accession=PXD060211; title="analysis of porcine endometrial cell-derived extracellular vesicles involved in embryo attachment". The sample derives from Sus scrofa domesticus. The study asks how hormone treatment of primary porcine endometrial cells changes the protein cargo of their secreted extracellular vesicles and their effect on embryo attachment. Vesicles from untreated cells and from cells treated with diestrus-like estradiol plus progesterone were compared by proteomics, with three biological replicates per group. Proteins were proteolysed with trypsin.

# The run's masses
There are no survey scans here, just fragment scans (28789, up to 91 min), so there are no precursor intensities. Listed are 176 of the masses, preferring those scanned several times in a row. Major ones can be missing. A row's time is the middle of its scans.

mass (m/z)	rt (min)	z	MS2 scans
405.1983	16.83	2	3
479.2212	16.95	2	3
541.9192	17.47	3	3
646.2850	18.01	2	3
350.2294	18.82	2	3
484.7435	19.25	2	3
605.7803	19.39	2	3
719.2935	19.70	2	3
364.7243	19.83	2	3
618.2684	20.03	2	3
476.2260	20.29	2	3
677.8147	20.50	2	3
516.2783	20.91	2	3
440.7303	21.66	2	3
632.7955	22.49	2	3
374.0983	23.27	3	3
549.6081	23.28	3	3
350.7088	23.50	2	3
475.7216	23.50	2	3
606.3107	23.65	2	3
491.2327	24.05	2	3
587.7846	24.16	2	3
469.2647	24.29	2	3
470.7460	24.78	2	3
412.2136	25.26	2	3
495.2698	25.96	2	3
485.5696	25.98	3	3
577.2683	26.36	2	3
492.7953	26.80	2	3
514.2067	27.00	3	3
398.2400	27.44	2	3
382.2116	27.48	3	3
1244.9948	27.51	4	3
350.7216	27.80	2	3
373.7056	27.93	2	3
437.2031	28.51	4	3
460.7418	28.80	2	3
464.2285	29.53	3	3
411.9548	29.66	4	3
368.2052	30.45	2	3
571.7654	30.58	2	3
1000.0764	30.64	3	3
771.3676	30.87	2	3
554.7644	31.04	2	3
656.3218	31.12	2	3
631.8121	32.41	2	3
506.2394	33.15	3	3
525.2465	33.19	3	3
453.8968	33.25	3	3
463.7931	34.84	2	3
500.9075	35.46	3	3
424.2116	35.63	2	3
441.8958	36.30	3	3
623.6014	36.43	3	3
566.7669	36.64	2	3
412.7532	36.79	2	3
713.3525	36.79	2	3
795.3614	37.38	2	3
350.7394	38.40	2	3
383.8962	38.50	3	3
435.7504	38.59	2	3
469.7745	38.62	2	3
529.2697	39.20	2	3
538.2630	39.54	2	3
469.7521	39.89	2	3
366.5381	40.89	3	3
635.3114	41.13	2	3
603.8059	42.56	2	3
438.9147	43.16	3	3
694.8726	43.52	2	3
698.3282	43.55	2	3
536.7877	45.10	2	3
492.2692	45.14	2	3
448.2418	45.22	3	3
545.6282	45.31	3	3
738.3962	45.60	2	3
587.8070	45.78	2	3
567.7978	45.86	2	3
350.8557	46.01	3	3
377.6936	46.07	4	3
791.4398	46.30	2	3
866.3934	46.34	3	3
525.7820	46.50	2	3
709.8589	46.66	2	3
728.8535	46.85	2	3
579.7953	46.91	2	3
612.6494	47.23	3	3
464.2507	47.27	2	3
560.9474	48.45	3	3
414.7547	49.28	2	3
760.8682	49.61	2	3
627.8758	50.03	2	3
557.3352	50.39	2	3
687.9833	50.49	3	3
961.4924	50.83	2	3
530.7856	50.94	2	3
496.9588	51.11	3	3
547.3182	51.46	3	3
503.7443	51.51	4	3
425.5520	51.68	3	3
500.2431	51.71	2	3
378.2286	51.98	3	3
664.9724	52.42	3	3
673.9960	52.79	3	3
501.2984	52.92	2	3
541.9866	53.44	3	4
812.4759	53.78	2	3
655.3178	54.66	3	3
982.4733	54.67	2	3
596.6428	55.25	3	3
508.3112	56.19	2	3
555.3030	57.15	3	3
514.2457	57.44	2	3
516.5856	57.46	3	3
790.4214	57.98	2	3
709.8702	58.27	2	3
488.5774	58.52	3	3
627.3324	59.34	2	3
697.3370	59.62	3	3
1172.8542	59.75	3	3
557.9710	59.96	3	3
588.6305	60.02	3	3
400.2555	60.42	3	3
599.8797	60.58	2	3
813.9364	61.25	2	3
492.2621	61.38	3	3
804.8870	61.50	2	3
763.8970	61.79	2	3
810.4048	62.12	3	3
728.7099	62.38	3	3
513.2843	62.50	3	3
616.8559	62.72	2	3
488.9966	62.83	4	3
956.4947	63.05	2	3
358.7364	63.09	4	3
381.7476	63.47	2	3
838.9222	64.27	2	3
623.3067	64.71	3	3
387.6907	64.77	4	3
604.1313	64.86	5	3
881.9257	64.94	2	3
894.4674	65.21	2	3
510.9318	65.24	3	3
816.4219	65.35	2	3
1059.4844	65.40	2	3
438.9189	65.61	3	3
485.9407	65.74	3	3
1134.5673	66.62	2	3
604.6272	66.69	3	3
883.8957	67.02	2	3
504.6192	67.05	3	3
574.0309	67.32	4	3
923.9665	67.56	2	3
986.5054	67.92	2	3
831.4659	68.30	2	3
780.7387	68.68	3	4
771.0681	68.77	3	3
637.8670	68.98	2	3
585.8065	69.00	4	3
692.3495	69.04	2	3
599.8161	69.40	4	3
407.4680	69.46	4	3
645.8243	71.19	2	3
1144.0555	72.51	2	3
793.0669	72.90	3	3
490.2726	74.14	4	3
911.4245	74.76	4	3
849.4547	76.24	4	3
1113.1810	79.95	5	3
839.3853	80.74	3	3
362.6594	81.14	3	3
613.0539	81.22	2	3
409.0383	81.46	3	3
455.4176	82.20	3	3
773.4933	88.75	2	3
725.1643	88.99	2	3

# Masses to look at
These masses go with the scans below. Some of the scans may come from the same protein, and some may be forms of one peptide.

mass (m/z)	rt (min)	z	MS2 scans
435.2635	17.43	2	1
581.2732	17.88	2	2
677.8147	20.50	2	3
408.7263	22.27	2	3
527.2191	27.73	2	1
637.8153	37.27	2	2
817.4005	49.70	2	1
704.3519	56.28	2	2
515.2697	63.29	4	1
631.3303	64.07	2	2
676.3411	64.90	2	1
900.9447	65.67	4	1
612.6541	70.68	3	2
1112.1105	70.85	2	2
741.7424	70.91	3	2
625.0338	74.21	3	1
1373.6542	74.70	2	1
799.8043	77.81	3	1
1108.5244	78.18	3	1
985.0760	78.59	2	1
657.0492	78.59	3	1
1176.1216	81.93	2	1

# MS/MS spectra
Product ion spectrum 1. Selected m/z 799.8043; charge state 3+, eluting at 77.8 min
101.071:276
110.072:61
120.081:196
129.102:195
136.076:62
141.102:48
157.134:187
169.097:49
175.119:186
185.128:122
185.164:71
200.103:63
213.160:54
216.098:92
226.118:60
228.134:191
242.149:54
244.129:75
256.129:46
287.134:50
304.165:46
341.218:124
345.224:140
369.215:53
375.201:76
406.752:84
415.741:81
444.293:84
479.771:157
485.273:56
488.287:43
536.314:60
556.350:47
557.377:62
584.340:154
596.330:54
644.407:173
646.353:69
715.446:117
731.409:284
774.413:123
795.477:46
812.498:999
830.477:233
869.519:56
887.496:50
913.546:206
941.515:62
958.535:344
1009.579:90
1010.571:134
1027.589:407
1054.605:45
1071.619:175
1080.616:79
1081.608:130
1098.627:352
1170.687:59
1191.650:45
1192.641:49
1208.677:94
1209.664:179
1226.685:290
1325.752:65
Proposed peptides:
* AIDKGVFVQLVQANTPASLVGLR at M+1 | 0.90
Identified fragments: 101.07 [imm(Q)], 120.08 [imm(F)], 141.10 [int PA-CO], 157.13 [a2], 169.10 [int PA], 175.12 [y1], 185.13 [b2], 185.16 [int LV-CO], 200.10 [int QA], 213.16 [int LV], 216.10 [int NT], 228.13 [int VQ], 242.15 [int QL], 244.13 [int DK], 256.13 [int PAS], 287.13 [int ANT], 304.17 [int GVF], 341.22 [int VQL], 345.22 [y3], 369.22 [int PASL], 375.20 [int FVQ], 406.75 [y8++], 415.74 [b8++], 444.29 [y4], 479.77 [b9++], 485.27 [b5], 488.29 [int FVQL], 536.31 [b10++], 557.38 [y5], 584.34 [b6], 644.41 [y6], 715.45 [y7], 731.41 [b7], 795.48 [y8-NH3], 812.50 [y8], 830.48 [b8], 913.55 [y9], 941.52 [b9-NH3], 958.54 [b9], 1009.58 [y10-H2O], 1010.57 [y10-NH3], 1027.59 [y10], 1071.62 [b10], 1080.62 [y11-H2O], 1081.61 [y11-NH3], 1098.63 [y11], 1170.69 [b11], 1208.68 [y12-H2O], 1209.66 [y12-NH3], 1226.69 [y12], 1325.75 [y13]

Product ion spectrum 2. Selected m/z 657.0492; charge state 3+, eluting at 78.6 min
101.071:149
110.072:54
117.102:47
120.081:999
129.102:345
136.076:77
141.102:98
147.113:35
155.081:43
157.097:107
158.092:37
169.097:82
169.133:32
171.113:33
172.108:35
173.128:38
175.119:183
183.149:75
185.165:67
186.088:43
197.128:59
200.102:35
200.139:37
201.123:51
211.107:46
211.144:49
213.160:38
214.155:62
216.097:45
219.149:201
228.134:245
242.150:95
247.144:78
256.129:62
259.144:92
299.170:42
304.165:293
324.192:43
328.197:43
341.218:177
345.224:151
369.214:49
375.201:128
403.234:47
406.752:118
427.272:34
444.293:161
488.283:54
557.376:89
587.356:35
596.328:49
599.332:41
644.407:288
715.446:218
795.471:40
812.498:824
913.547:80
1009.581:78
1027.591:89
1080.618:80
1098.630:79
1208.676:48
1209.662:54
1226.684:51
Proposed peptides:
* GVFVQLVQANTPASLVGLR | 0.99
Identified fragments: 101.07 [imm(Q)], 120.08 [imm(F)], 129.10 [a2], 141.10 [int PA-CO], 157.10 [b2], 158.09 [y1-NH3], 169.10 [int PA], 171.11 [int GL], 172.11 [int QA-CO], 173.13 [int SL-CO], 175.12 [y1], 185.17 [int LV-CO], 186.09 [int AN], 200.10 [int QA], 200.14 [int VQ-CO], 201.12 [int SL], 213.16 [int LV], 214.16 [int QL-CO], 216.10 [int NT], 219.15 [int VF-CO], 228.13 [int VQ], 242.15 [int QL], 247.14 [int VF], 256.13 [int PAS], 299.17 [int VQA], 304.17 [b3], 328.20 [y3-NH3], 341.22 [int VQL], 345.22 [y3], 369.21 [int PASL], 375.20 [int FVQ], 403.23 [b4], 406.75 [y8++], 444.29 [y4], 488.28 [int FVQL], 557.38 [y5], 644.41 [y6], 715.45 [y7], 795.47 [y8-NH3], 812.50 [y8], 913.55 [y9], 1009.58 [y10-H2O], 1027.59 [y10], 1080.62 [y11-H2O], 1098.63 [y11], 1208.68 [y12-H2O], 1209.66 [y12-NH3], 1226.68 [y12]

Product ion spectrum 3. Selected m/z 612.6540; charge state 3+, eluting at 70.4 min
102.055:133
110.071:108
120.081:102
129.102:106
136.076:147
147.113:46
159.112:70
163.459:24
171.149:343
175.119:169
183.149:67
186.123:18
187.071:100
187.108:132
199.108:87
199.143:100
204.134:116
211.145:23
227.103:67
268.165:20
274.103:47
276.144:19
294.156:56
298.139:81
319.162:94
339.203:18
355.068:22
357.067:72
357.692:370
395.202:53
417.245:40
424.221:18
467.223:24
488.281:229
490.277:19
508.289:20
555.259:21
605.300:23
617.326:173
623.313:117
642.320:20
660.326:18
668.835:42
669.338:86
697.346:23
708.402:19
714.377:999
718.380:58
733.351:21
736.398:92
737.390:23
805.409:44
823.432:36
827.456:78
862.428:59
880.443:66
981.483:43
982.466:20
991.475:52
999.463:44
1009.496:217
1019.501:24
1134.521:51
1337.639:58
Proposed peptides:
* GVHTLDLSGELPEALER | 0.50
* GVHTLDLSGEIPEALER | 0.50
I/L variants: identical fragment masses.
Identified fragments (best match): 102.06 [imm(E)], 110.07 [imm(H)], 129.10 [a2], 175.12 [y1], 183.15 [int LP-CO], 187.07 [int GE], 199.11 [int PE-CO], 211.15 [int LP], 227.10 [int PE], 274.10 [int SGE], 276.14 [b3-H2O], 294.16 [b3], 298.14 [int PEA], 357.69 [y6++], 395.20 [b4], 417.25 [y3], 467.22 [int HTLD], 488.28 [y4], 490.28 [b5-H2O], 508.29 [b5], 605.30 [b6-H2O], 617.33 [y5], 623.31 [b6], 697.35 [y6-NH3], 708.40 [a7], 714.38 [y6], 718.38 [b7-H2O], 736.40 [b7], 823.43 [b8], 827.46 [y7], 880.44 [b9], 991.48 [b10-H2O], 1009.50 [b10]

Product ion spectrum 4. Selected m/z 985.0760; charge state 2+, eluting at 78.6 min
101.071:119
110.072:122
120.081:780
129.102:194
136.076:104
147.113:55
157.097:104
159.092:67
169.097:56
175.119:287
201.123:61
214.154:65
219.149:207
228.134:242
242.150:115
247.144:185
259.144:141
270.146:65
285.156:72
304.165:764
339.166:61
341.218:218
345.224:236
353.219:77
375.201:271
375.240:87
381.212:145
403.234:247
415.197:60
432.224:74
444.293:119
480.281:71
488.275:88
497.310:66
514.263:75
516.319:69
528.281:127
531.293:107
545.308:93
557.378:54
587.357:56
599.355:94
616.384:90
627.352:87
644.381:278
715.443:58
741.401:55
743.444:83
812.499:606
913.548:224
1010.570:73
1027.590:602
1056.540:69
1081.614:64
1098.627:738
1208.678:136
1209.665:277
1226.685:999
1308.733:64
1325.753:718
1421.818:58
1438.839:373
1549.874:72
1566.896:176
Same neutral mass as scan 2, in a different charge state and at about the same time. Shared peaks include scan 2's y4, y5, y7, y8, y9, y10, y11 and y12.
Proposed peptides:
* GVFVQLVQANTPASLVGLR | 0.90
Identified fragments: 101.07 [imm(Q)], 120.08 [imm(F)], 129.10 [a2], 157.10 [b2], 169.10 [int PA], 175.12 [y1], 201.12 [int SL], 214.15 [int QL-CO], 219.15 [int VF-CO], 228.13 [int VQ], 242.15 [int QL], 247.14 [int VF], 270.15 [int TPA], 304.17 [b3], 341.22 [int VQL], 345.22 [y3], 375.20 [int FVQ], 375.24 [a4], 403.23 [b4], 415.20 [int QANT], 444.29 [y4], 514.26 [b5-NH3], 531.29 [b5], 557.38 [y5], 616.38 [a6], 627.35 [b6-NH3], 644.38 [b6], 715.44 [y7], 743.44 [b7], 812.50 [y8], 913.55 [y9], 1010.57 [y10-NH3], 1027.59 [y10], 1098.63 [y11], 1208.68 [y12-H2O], 1209.67 [y12-NH3], 1226.69 [y12], 1308.73 [y13-NH3], 1325.75 [y13], 1421.82 [y14-NH3], 1438.84 [y14], 1549.87 [y15-NH3], 1566.90 [y15]

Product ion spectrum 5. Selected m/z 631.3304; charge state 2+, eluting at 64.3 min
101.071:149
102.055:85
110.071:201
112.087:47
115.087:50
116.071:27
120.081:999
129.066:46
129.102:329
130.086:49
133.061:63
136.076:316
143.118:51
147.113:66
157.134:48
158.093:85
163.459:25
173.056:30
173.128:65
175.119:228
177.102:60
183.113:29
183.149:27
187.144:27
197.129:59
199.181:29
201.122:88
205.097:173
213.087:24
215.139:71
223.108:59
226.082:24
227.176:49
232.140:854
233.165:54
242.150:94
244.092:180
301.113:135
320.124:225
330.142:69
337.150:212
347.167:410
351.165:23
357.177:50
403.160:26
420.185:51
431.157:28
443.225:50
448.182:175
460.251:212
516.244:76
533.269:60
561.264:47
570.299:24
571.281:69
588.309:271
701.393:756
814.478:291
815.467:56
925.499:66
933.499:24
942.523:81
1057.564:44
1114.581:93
Proposed peptides:
* FGDQILQIDGR | 0.99
Identified fragments: 101.07 [imm(Q)], 112.09 [imm(R-NH3)], 120.08 [imm(F)], 158.09 [y1-NH3], 173.06 [int GD], 175.12 [y1], 177.10 [a2], 199.18 [int IL-CO], 205.10 [b2], 227.18 [int IL], 232.14 [y2], 242.15 [int QI], 244.09 [int DQ], 301.11 [int GDQ], 320.12 [b3], 330.14 [y3-NH3], 347.17 [y3], 357.18 [int DQI], 420.19 [a4], 431.16 [b4-NH3], 443.23 [y4-NH3], 448.18 [b4], 460.25 [y4], 533.27 [a5], 561.26 [b5], 570.30 [y5-H2O], 571.28 [y5-NH3], 588.31 [y5], 701.39 [y6], 814.48 [y7], 1057.56 [y9], 1114.58 [y10]

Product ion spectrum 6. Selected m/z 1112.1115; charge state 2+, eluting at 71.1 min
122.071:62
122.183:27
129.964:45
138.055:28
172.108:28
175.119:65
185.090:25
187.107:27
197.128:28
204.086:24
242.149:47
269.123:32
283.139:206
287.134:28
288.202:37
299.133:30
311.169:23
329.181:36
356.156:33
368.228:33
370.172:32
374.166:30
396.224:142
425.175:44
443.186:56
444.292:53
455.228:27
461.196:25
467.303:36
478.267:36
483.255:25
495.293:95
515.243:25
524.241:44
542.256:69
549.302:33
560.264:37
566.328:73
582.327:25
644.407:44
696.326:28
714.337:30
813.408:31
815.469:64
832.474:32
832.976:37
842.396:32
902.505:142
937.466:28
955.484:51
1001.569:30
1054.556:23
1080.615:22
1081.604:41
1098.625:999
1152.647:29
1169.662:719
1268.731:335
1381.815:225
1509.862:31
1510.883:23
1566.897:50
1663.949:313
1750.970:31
Proposed peptides:
* AAVSGSSPGQLVAPVSGNSLGVLR | 0.99
Identified fragments: 175.12 [y1], 185.09 [int SP], 187.11 [int VS], 197.13 [int PV], 242.15 [b3], 283.14 [int PGQ], 288.20 [y2], 311.17 [b4-H2O], 329.18 [b4], 370.17 [int SPGQ], 396.22 [int PGQL], 444.29 [y4], 455.23 [b6-H2O], 495.29 [int PGQLV], 542.26 [b7-H2O], 560.26 [b7], 566.33 [int PGQLVA], 644.41 [y6], 696.33 [b9-H2O], 714.34 [b9], 815.47 [y8], 832.47 [y17++], 832.98 [y17++ isotope], 842.40 [b10], 902.51 [y9], 937.47 [b11-H2O], 955.48 [b11], 1001.57 [y10], 1054.56 [b12], 1080.62 [y11-H2O], 1081.60 [y11-NH3], 1098.63 [y11], 1152.65 [y12-NH3], 1169.66 [y12], 1268.73 [y13], 1381.82 [y14], 1509.86 [y15], 1566.90 [y16], 1663.95 [y17], 1750.97 [y18]

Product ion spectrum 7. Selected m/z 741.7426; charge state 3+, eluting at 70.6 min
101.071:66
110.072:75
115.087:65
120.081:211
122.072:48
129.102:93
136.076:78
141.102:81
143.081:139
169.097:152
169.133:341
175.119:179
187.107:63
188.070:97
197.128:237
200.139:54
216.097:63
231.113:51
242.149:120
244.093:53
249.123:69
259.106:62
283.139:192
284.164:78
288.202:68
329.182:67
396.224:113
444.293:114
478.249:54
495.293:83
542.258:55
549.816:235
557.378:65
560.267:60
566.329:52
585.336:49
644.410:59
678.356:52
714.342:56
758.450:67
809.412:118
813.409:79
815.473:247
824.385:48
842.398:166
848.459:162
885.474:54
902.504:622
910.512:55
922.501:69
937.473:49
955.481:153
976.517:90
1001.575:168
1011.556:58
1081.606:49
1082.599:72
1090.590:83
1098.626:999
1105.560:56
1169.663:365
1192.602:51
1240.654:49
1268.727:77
Same neutral mass as scan 6, at another charge and at about the same time. Shared peaks include that scan's y4, y6, y8, y9, y10, y11, y12 and y13.
Proposed peptides:
* AAVSGSSPGQLVAPVSGNSLGVLR | 0.99
Identified fragments: 101.07 [imm(Q)], 115.09 [a2], 141.10 [int AP-CO], 143.08 [b2], 169.10 [int AP], 169.13 [int PV-CO], 175.12 [y1], 187.11 [int VS], 197.13 [int PV], 242.15 [b3], 283.14 [int PGQ], 288.20 [y2], 329.18 [b4], 396.22 [int PGQL], 444.29 [y4], 495.29 [int PGQLV], 542.26 [b7-H2O], 549.82 [y11++], 557.38 [y5], 560.27 [b7], 566.33 [int PGQLVA], 585.34 [y12++], 644.41 [y6], 714.34 [b9], 758.45 [y7], 815.47 [y8], 824.39 [b10-H2O], 842.40 [b10], 885.47 [y9-NH3], 902.50 [y9], 910.51 [y19-H2O++], 937.47 [b11-H2O], 955.48 [b11], 1001.58 [y10], 1081.61 [y11-NH3], 1098.63 [y11], 1169.66 [y12], 1268.73 [y13]

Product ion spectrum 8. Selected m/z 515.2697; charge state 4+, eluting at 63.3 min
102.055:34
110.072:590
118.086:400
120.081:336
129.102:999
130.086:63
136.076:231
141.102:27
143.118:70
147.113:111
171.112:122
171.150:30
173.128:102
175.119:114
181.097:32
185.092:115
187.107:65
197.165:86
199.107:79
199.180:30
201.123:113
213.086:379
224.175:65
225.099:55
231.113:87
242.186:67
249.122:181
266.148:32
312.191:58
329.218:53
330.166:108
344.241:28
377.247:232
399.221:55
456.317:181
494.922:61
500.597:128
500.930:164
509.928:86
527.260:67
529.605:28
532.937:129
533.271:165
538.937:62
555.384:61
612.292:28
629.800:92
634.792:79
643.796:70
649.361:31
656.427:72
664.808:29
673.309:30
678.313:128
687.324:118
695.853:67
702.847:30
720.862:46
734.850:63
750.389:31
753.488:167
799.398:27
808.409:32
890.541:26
Proposed peptides:
* KLSPTLLHHTM(ox)DHSIPDV at M+1 | 0.90
Identified fragments: 110.07 [imm(H)], 118.09 [y1], 224.18 [b2-H2O], 242.19 [b2], 312.19 [b3-NH3], 329.22 [b3], 330.17 [y3], 377.25 [b7++], 399.22 [int LSPT], 509.93 [b13+++], 538.94 [b14+++], 695.85 [b12++], 753.49 [b7], 799.40 [b14-NH3++], 890.54 [b8]

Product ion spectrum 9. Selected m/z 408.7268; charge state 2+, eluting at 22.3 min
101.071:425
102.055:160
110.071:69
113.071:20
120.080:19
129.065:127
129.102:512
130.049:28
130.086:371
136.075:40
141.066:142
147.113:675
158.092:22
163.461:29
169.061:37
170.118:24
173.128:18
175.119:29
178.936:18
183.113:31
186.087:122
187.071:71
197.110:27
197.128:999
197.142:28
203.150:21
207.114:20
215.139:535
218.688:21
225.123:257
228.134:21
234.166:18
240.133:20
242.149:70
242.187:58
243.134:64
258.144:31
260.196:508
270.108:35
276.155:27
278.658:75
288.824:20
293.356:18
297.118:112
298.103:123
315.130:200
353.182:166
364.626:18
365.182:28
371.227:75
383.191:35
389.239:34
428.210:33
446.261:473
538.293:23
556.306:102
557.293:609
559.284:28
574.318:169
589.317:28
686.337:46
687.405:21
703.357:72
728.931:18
Proposed peptides:
* ELQGEIK | 0.95
Identified fragments: 101.07 [imm(Q)], 102.06 [a1], 129.10 [y1-H2O], 130.09 [y1-NH3], 147.11 [y1], 158.09 [int QG-CO], 169.06 [int GE-H2O], 186.09 [int QG], 187.07 [int GE], 215.14 [a2], 225.12 [b2-H2O], 242.15 [int LQ], 242.19 [y2-H2O], 243.13 [b2], 260.20 [y2], 278.66 [y5-H2O++], 297.12 [int QGE-H2O], 315.13 [int QGE], 353.18 [b3-H2O], 371.23 [y3-H2O], 389.24 [y3], 428.21 [b4], 446.26 [y4], 556.31 [y5-H2O], 557.29 [y5-NH3], 574.32 [y5], 687.41 [y6]

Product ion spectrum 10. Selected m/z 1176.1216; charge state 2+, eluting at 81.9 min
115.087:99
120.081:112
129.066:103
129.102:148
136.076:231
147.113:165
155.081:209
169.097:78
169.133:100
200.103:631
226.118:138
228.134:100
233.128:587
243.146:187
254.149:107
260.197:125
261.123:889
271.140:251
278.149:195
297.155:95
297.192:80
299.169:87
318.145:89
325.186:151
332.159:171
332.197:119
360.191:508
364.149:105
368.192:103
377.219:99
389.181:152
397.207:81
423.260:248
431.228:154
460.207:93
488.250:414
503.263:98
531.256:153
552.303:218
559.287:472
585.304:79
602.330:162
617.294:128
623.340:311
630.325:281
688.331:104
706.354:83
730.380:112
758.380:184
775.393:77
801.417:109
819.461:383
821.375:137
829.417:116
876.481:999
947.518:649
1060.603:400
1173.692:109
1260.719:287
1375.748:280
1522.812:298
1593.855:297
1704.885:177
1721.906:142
Proposed peptides:
* AGAAPYVQAFDSLLAGPVAEYLK | 0.99
Identified fragments: 120.08 [imm(F)], 129.07 [b2], 129.10 [y1-H2O], 136.08 [imm(Y)], 147.11 [y1], 155.08 [int GP], 169.10 [int AP], 200.10 [b3], 226.12 [int AGP], 228.13 [int VQ], 233.13 [int PY-CO], 243.15 [a4], 254.15 [int GPV], 260.20 [y2], 261.12 [int PY], 271.14 [b4], 297.16 [int GAAP], 299.17 [int VQA], 325.19 [int AGPV], 332.16 [int APY], 360.19 [int PYV], 364.15 [int AEY], 368.19 [b5], 397.21 [int PVAE], 423.26 [y3], 431.23 [int APYV], 488.25 [int PYVQ], 503.26 [a6], 531.26 [b6], 552.30 [y4], 559.29 [int PYVQA], 602.33 [a7], 623.34 [y5], 630.33 [b7], 706.35 [int PYVQAF], 758.38 [b8], 819.46 [y7], 829.42 [b9], 876.48 [y8], 947.52 [y9], 1060.60 [y10], 1173.69 [y11], 1260.72 [y12], 1375.75 [y13], 1522.81 [y14], 1593.86 [y15], 1704.89 [y16-NH3], 1721.91 [y16]

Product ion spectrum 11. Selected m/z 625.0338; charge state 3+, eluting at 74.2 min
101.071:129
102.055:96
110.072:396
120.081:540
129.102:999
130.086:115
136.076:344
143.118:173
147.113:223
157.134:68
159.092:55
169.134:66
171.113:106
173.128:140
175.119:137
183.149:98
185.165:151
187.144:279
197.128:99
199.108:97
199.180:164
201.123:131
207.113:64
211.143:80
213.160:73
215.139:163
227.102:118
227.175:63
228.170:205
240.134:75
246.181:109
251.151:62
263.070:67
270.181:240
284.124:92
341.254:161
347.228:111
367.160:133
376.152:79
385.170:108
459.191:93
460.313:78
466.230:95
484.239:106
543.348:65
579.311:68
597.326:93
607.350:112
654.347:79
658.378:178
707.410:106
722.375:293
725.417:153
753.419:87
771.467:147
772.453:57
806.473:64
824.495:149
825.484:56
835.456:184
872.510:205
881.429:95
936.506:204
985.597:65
Proposed peptides:
* VKIPEGTVLTLDM(ox)LTVK | 0.90
Identified fragments: 102.06 [imm(E)], 129.10 [y1-H2O], 130.09 [y1-NH3], 147.11 [y1], 211.14 [b2-NH3], 228.17 [b2], 246.18 [y2], 284.12 [int PEG], 341.25 [b3], 347.23 [y3], 376.15 [int LDM(ox)], 385.17 [int PEGT], 460.31 [y4], 484.24 [int PEGTV], 543.35 [y5-CH4SO], 597.33 [int PEGTVL], 607.35 [y5], 658.38 [y6-CH4SO], 707.41 [b7-H2O], 722.38 [y6], 725.42 [b7], 806.47 [b8-H2O], 824.50 [b8], 835.46 [y7], 872.51 [y8-CH4SO], 936.51 [y8], 985.60 [y9-CH4SO]

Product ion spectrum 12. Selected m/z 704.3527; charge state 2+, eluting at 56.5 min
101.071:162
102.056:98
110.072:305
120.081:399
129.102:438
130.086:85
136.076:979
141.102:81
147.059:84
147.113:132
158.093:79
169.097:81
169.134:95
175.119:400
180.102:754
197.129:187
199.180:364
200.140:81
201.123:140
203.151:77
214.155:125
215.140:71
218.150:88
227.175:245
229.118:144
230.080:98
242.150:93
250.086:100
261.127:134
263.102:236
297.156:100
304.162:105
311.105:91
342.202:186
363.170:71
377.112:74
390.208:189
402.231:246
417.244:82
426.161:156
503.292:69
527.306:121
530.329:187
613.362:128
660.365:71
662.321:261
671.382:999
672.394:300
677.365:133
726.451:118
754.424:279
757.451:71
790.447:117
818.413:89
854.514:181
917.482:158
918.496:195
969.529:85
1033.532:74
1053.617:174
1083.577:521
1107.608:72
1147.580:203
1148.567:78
Proposed peptides:
* QLGC[+71.0371]GESLFPSAK | 0.50
Identified fragments: 101.07 [a1], 102.06 [imm(E)], 120.08 [imm(F)], 129.10 [y1-H2O], 130.09 [y1-NH3], 147.11 [y1], 200.14 [y2-H2O], 201.12 [y2-NH3], 214.16 [a2], 218.15 [y2], 242.15 [b2], 402.23 [y4], 917.48 [y9-H2O]

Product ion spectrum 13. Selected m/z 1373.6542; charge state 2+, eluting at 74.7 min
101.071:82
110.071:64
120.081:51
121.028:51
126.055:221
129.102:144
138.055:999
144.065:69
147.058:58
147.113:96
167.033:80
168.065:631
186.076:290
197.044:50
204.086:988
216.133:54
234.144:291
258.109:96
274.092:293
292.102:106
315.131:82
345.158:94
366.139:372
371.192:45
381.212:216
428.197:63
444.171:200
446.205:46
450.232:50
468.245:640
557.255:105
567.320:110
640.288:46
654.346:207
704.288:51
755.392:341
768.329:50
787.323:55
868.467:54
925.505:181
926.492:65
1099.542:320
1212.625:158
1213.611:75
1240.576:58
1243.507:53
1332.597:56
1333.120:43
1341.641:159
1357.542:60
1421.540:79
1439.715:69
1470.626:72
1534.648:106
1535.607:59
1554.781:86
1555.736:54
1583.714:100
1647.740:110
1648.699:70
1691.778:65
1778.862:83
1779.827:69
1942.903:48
Proposed peptides:
* ADQELM[+15.9949]TYSHDNIIC[+71.0371]GITSVSFSK | 0.90
Identified fragments: 101.07 [imm(Q)], 110.07 [imm(H)], 120.08 [imm(F)], 129.10 [y1-H2O], 147.11 [y1], 216.13 [y2-H2O], 234.14 [y2], 315.13 [b3], 345.16 [int IC[+71.0371]G], 371.19 [int QEL], 381.21 [y3], 444.17 [b4], 446.21 [int C[+71.0371]GIT], 450.23 [y4-H2O], 468.25 [y4], 557.26 [b5], 567.32 [y5], 640.29 [b6-CH4SO], 654.35 [y6], 704.29 [b6], 755.39 [y7], 787.32 [b7-H2O], 868.47 [y8], 925.51 [y9], 1099.54 [y10], 1212.63 [y11], 1341.64 [p-CH4SO++], 1421.54 [b12], 1534.65 [b13], 1554.78 [y14], 1647.74 [b14], 1778.86 [y16]

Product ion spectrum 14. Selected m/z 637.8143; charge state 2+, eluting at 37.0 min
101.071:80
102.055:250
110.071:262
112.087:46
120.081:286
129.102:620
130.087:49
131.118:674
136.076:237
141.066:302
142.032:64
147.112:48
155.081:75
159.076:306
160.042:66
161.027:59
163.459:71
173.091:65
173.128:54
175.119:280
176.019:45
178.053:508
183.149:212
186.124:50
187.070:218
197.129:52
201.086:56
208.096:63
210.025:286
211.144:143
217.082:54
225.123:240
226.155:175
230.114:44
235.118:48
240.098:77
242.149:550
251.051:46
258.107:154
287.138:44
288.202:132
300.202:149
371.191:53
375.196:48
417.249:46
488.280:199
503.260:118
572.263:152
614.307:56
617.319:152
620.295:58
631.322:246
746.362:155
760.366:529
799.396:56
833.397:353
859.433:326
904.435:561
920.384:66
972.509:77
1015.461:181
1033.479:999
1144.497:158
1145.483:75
Proposed peptides:
* LQEASEEAERL | 0.99
Identified fragments: 101.07 [imm(Q)], 102.06 [imm(E)], 112.09 [imm(R-NH3)], 225.12 [b2-NH3], 242.15 [b2], 288.20 [y2], 371.19 [b3], 417.25 [y3], 488.28 [y4], 572.26 [b10++], 617.32 [y5], 746.36 [y6], 833.40 [y7], 904.44 [y8], 1015.46 [y9-H2O], 1033.48 [y9], 1144.50 [y10-NH3]

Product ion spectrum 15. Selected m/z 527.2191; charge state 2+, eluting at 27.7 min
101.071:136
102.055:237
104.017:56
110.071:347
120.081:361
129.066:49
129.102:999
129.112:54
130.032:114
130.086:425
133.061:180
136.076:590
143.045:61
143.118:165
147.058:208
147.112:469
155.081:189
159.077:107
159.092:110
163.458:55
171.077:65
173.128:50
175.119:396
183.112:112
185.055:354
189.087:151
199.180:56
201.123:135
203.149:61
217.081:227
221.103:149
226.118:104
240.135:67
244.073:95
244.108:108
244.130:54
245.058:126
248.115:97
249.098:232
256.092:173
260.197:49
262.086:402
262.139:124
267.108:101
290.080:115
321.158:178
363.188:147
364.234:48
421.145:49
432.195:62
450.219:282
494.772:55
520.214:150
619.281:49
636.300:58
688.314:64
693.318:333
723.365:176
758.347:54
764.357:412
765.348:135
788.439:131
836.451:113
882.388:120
Proposed peptides:
* DC[+71.0371]AGWSTDK | 0.90
Identified fragments: 129.10 [y1-H2O], 130.09 [y1-NH3], 147.11 [y1], 159.09 [imm(W)], 244.13 [y2-H2O], 262.09 [a2], 262.14 [y2], 290.08 [b2], 363.19 [y3], 450.22 [y4], 636.30 [y5], 693.32 [y6], 764.36 [y7]

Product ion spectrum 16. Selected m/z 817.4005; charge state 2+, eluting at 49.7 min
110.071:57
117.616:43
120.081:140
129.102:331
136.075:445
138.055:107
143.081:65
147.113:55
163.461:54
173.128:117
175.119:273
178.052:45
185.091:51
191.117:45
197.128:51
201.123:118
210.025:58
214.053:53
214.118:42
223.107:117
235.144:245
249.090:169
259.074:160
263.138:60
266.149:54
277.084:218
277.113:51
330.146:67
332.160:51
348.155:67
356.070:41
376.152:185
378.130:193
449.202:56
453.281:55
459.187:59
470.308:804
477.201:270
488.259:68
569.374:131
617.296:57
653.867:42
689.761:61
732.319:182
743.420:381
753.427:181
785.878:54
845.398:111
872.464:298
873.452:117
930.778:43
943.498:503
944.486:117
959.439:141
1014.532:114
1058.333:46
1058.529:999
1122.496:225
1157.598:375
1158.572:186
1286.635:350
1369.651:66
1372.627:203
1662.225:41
Proposed peptides:
* VTM[+15.9949]EVDAEC[+71.0371]VPVVR | 0.90
Identified fragments: 173.13 [a2], 175.12 [y1], 197.13 [int VP], 201.12 [b2], 249.09 [int TM[+15.9949]], 259.07 [int M[+15.9949]E-H2O], 277.08 [int M[+15.9949]E], 330.15 [b3-H2O], 348.16 [b3], 376.15 [int M[+15.9949]EV], 378.13 [int TM[+15.9949]E], 453.28 [y4-NH3], 459.19 [b4-H2O], 470.31 [y4], 477.20 [b4], 569.37 [y5], 743.42 [y6], 872.46 [y7], 943.50 [y8], 1058.53 [y9], 1157.60 [y10], 1286.64 [y11]

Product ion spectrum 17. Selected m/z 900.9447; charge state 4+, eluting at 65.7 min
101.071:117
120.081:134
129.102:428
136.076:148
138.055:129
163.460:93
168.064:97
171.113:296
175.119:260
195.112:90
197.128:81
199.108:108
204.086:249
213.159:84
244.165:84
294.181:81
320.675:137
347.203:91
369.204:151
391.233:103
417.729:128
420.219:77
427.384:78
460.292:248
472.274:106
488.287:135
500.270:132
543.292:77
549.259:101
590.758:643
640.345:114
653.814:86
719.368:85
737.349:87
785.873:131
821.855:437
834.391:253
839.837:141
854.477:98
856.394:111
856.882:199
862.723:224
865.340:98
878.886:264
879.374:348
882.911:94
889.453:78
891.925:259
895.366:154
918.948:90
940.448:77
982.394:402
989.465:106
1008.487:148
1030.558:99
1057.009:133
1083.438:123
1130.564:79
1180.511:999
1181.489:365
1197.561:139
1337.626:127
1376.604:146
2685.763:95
Proposed peptides:
* ELSGLPSGPSAGSGPPPPPPGPPPPPVPTSSGSDESASR | 0.90
Identified fragments: 175.12 [y1], 294.18 [int PPV], 391.23 [int PPPV], 420.22 [y4], 472.27 [a5], 488.29 [int PPPPV], 500.27 [b5], 543.29 [int PPPPPG], 549.26 [y5], 590.76 [y12++], 737.35 [y15++], 785.87 [y16++], 834.39 [y17++], 882.91 [y18++], 895.37 [y9], 982.39 [y10], 1008.49 [y21++], 1057.01 [y22++], 1083.44 [y11], 1180.51 [y12], 1197.56 [b14], 1376.60 [y14]

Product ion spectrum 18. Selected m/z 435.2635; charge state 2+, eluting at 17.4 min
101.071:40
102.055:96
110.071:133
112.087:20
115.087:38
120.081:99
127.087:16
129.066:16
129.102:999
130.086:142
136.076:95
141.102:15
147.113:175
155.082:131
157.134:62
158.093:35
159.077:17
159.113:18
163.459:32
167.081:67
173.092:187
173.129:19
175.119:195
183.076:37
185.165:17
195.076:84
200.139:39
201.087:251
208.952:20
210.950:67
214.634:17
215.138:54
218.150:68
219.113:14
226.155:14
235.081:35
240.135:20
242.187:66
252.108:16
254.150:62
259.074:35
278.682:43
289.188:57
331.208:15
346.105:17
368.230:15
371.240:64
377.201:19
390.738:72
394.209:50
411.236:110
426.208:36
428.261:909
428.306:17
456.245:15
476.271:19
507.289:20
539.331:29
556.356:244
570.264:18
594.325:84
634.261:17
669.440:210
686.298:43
Proposed peptides:
* AEIKPGVR | 0.99
Identified fragments: 102.06 [imm(E)], 112.09 [imm(R-NH3)], 127.09 [int PG-CO], 155.08 [int PG], 158.09 [y1-NH3], 173.09 [a2], 175.12 [y1], 183.08 [b2-H2O], 201.09 [b2], 214.63 [y4++], 226.16 [int KP], 242.19 [int IK], 254.15 [int PGV], 278.68 [y5++], 331.21 [y3], 390.74 [y7-H2O++], 411.24 [y4-NH3], 428.26 [y4], 539.33 [y5-NH3], 556.36 [y5], 669.44 [y6]

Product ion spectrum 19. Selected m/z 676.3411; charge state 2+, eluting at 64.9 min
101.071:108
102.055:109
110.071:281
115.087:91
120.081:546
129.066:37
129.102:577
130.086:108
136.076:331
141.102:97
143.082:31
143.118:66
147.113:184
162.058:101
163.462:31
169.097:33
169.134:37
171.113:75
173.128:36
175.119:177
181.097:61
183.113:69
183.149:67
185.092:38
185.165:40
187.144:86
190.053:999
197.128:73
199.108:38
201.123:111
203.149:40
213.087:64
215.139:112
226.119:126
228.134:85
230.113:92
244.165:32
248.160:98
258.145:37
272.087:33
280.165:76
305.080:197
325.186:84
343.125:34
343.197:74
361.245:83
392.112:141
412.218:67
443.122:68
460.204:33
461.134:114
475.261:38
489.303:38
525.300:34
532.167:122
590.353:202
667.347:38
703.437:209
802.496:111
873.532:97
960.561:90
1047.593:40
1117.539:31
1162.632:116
Proposed peptides:
* (ac)-M(ox)DSSAVITQITK | 0.99
Identified fragments: 101.07 [imm(Q)], 129.10 [y1-H2O], 130.09 [y1-NH3], 143.12 [int AV-CO], 147.11 [y1], 162.06 [a1], 171.11 [int AV], 187.14 [int IT-CO], 190.05 [b1], 197.13 [int IT-H2O], 215.14 [int IT], 230.11 [int TQ], 248.16 [y2], 258.15 [int SAV], 305.08 [b2], 325.19 [int ITQ-H2O], 343.20 [int ITQ], 361.25 [y3], 392.11 [b3], 461.13 [b4-H2O], 489.30 [y4], 532.17 [b5-H2O], 590.35 [y5], 667.35 [p-H2O++], 703.44 [y6], 802.50 [y7], 873.53 [y8], 960.56 [y9], 1047.59 [y10], 1162.63 [y11]

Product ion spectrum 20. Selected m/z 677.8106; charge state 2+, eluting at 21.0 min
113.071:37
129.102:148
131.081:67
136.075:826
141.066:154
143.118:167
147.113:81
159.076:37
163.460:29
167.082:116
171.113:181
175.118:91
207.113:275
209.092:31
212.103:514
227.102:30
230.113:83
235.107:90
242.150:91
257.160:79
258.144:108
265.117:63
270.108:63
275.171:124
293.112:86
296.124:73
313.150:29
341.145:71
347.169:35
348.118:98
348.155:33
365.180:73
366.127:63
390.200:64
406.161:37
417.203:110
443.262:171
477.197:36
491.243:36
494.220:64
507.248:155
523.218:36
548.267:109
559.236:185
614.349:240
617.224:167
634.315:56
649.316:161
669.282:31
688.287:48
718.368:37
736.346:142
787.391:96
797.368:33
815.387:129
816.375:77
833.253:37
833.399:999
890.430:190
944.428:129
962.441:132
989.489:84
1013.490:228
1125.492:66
Proposed peptides:
* GTAYEPSTGTDQK | 0.99
Identified fragments: 129.10 [y1-H2O], 131.08 [a2], 136.08 [imm(Y)], 141.07 [b2-H2O], 147.11 [y1], 159.08 [b2], 207.11 [int AY-CO], 209.09 [int EP-H2O], 212.10 [b3-H2O], 227.10 [int EP], 230.11 [b3], 235.11 [int AY], 257.16 [y2-H2O], 258.14 [y2-NH3], 265.12 [int YE-CO], 275.17 [y2], 293.11 [int YE], 390.20 [y3], 417.20 [y8++], 477.20 [int YEPS], 491.24 [y4], 548.27 [y5], 559.24 [int PSTGTD], 649.32 [y6], 688.29 [b7-H2O], 736.35 [y7], 815.39 [y8-H2O], 816.38 [y8-NH3], 833.40 [y8], 944.43 [y9-H2O], 962.44 [y9]

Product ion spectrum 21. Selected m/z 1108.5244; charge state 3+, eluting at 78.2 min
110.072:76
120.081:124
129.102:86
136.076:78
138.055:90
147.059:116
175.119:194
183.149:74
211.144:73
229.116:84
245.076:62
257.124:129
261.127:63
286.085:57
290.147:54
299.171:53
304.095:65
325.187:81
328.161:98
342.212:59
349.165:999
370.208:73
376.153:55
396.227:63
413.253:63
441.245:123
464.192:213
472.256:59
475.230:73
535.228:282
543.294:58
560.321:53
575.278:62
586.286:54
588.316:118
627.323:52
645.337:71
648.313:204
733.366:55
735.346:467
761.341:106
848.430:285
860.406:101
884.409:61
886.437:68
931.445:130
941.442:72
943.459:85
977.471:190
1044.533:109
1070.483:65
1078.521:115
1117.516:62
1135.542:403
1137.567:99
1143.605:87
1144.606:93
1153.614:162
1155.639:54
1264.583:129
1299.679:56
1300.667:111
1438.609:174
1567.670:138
Proposed peptides:
* ALGGAAFGPGSGPIM[+15.9949]LDEVEC[+71.0371]EGTELSLADC[+71.0371]R | 0.85
Identified fragments: 120.08 [imm(F)], 175.12 [y1], 183.15 [int PI-CO], 211.14 [int PI], 229.12 [int LD], 245.08 [int DE], 257.12 [int GGAA], 261.13 [int IM[+15.9949]], 286.09 [int EC[+71.0371]-H2O], 290.15 [int AAF], 299.17 [b4], 304.10 [int EC[+71.0371]], 342.21 [a5], 349.17 [y2], 370.21 [b5], 376.15 [int M[+15.9949]LD], 413.25 [a6], 441.25 [b6], 464.19 [y3], 535.23 [y4], 560.32 [a7], 588.32 [b7], 627.32 [b8-H2O], 645.34 [b8], 648.31 [y5], 735.35 [y6], 848.43 [y7], 886.44 [b11], 943.46 [b12], 977.47 [y8], 1078.52 [y9], 1135.54 [y10], 1264.58 [y11], 1567.67 [y13]

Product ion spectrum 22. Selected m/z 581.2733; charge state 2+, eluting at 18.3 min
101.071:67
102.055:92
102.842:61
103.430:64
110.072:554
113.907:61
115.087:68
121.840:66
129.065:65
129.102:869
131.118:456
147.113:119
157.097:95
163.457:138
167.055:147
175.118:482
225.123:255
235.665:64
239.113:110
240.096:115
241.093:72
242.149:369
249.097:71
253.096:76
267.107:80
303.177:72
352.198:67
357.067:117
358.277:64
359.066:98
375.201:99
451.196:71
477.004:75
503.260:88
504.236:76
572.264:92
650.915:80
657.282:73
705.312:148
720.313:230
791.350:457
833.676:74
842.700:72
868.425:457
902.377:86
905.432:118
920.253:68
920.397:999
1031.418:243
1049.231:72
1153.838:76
Compared with scan 14, the neutral mass is about 113.08 Da lighter. Shared peaks include that scan's b2. Shifted by that mass: that scan's y2 to 175.12 (y1 here), y4 to 375.20 (y3 here), y5 to 504.24 (y4 here), y7 to 720.31 (y6 here), y8 to 791.35 (y7 here).
Proposed peptides:
* LQEASEEAER | 0.99
Identified fragments: 101.07 [imm(Q)], 102.06 [imm(E)], 175.12 [y1], 225.12 [b2-NH3], 242.15 [b2], 375.20 [y3], 504.24 [y4], 572.26 [p-H2O++], 720.31 [y6], 791.35 [y7], 902.38 [y8-H2O], 920.40 [y8], 1031.42 [y9-NH3]

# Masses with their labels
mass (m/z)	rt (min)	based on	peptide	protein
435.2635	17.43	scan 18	AEIKPGVR	PDZ domain-containing protein (A0A8D0UY02)
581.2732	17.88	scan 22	LQEASEEAER	BST2
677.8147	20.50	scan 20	GTAYEPSTGTDQK	CD5L
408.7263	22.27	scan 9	ELQGEIK	BST2
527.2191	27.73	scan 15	DC[+71.0371]AGWSTDK	PDZ domain-containing protein (A0A8D0UY02)
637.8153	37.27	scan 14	LQEASEEAERL	BST2
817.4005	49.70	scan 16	VTM[+15.9949]EVDAEC[+71.0371]VPVVR	Galectin-3-binding protein (A0A8D0T0P5)
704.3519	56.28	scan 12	QLGC[+71.0371]GESLFPSAK (only a guess)	CD5L, if the peptide is right
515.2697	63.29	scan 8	KLSPTLLHHTM(ox)DHSIPDV at M+1	PDZ domain-containing protein (A0A8D0UY02)
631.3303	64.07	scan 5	FGDQILQIDGR	PDZ domain-containing protein (A0A8D0UY02)
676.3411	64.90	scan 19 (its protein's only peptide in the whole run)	(ac)-M(ox)DSSAVITQITK	Mitochondrial import inner membrane translocase subunit TIM50 (A0A8D1EMD7) (rests on one peptide)
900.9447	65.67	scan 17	ELSGLPSGPSAGSGPPPPPPGPPPPPVPTSSGSDESASR	CAP1
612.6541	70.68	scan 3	GVHTLDLSGELPEALER (I or L uncertain)	Galectin-3-binding protein (A0A8D0T0P5)
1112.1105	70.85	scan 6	AAVSGSSPGQLVAPVSGNSLGVLR	PDZ domain-containing protein (A0A8D0UY02)
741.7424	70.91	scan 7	AAVSGSSPGQLVAPVSGNSLGVLR	PDZ domain-containing protein (A0A8D0UY02)
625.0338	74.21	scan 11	VKIPEGTVLTLDM(ox)LTVK	NANS
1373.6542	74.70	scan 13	ADQELM[+15.9949]TYSHDNIIC[+71.0371]GITSVSFSK	GNB1
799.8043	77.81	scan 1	AIDKGVFVQLVQANTPASLVGLR at M+1	PDZ domain-containing protein (A0A8D0UY02)
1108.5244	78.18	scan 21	ALGGAAFGPGSGPIM[+15.9949]LDEVEC[+71.0371]EGTELSLADC[+71.0371]R	Galectin-3-binding protein (A0A8D0T0P5)
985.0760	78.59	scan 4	GVFVQLVQANTPASLVGLR	PDZ domain-containing protein (A0A8D0UY02)
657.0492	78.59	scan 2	GVFVQLVQANTPASLVGLR	PDZ domain-containing protein (A0A8D0UY02)
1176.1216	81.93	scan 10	AGAAPYVQAFDSLLAGPVAEYLK	CAP1

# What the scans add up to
- Scans 1, 2, 4, 5, 6, 7, 8, 15 and 18: 7 peptides of PDZ domain-containing protein (A0A8D0UY02). These scans cover residues 75-106, 124-166 and 274-291 of its 291 residues.
- Scans 3, 16 and 21: 3 peptides of Galectin-3-binding protein (A0A8D0T0P5). These scans cover residues 155-186, 211-227 and 274-287 of its 634 residues.
- Scans 9, 14 and 22: 3 peptides of Bone marrow stromal cell antigen 2 (BST2, A0A0B8S0B3). These scans cover residues 118-124 and 130-140 of its 177 residues.
- Scans 10 and 17: 2 peptides of Adenylyl cyclase-associated protein (CAP1, A0A0B8S0B1). These scans cover residues 38-60 and 216-254 of its 475 residues.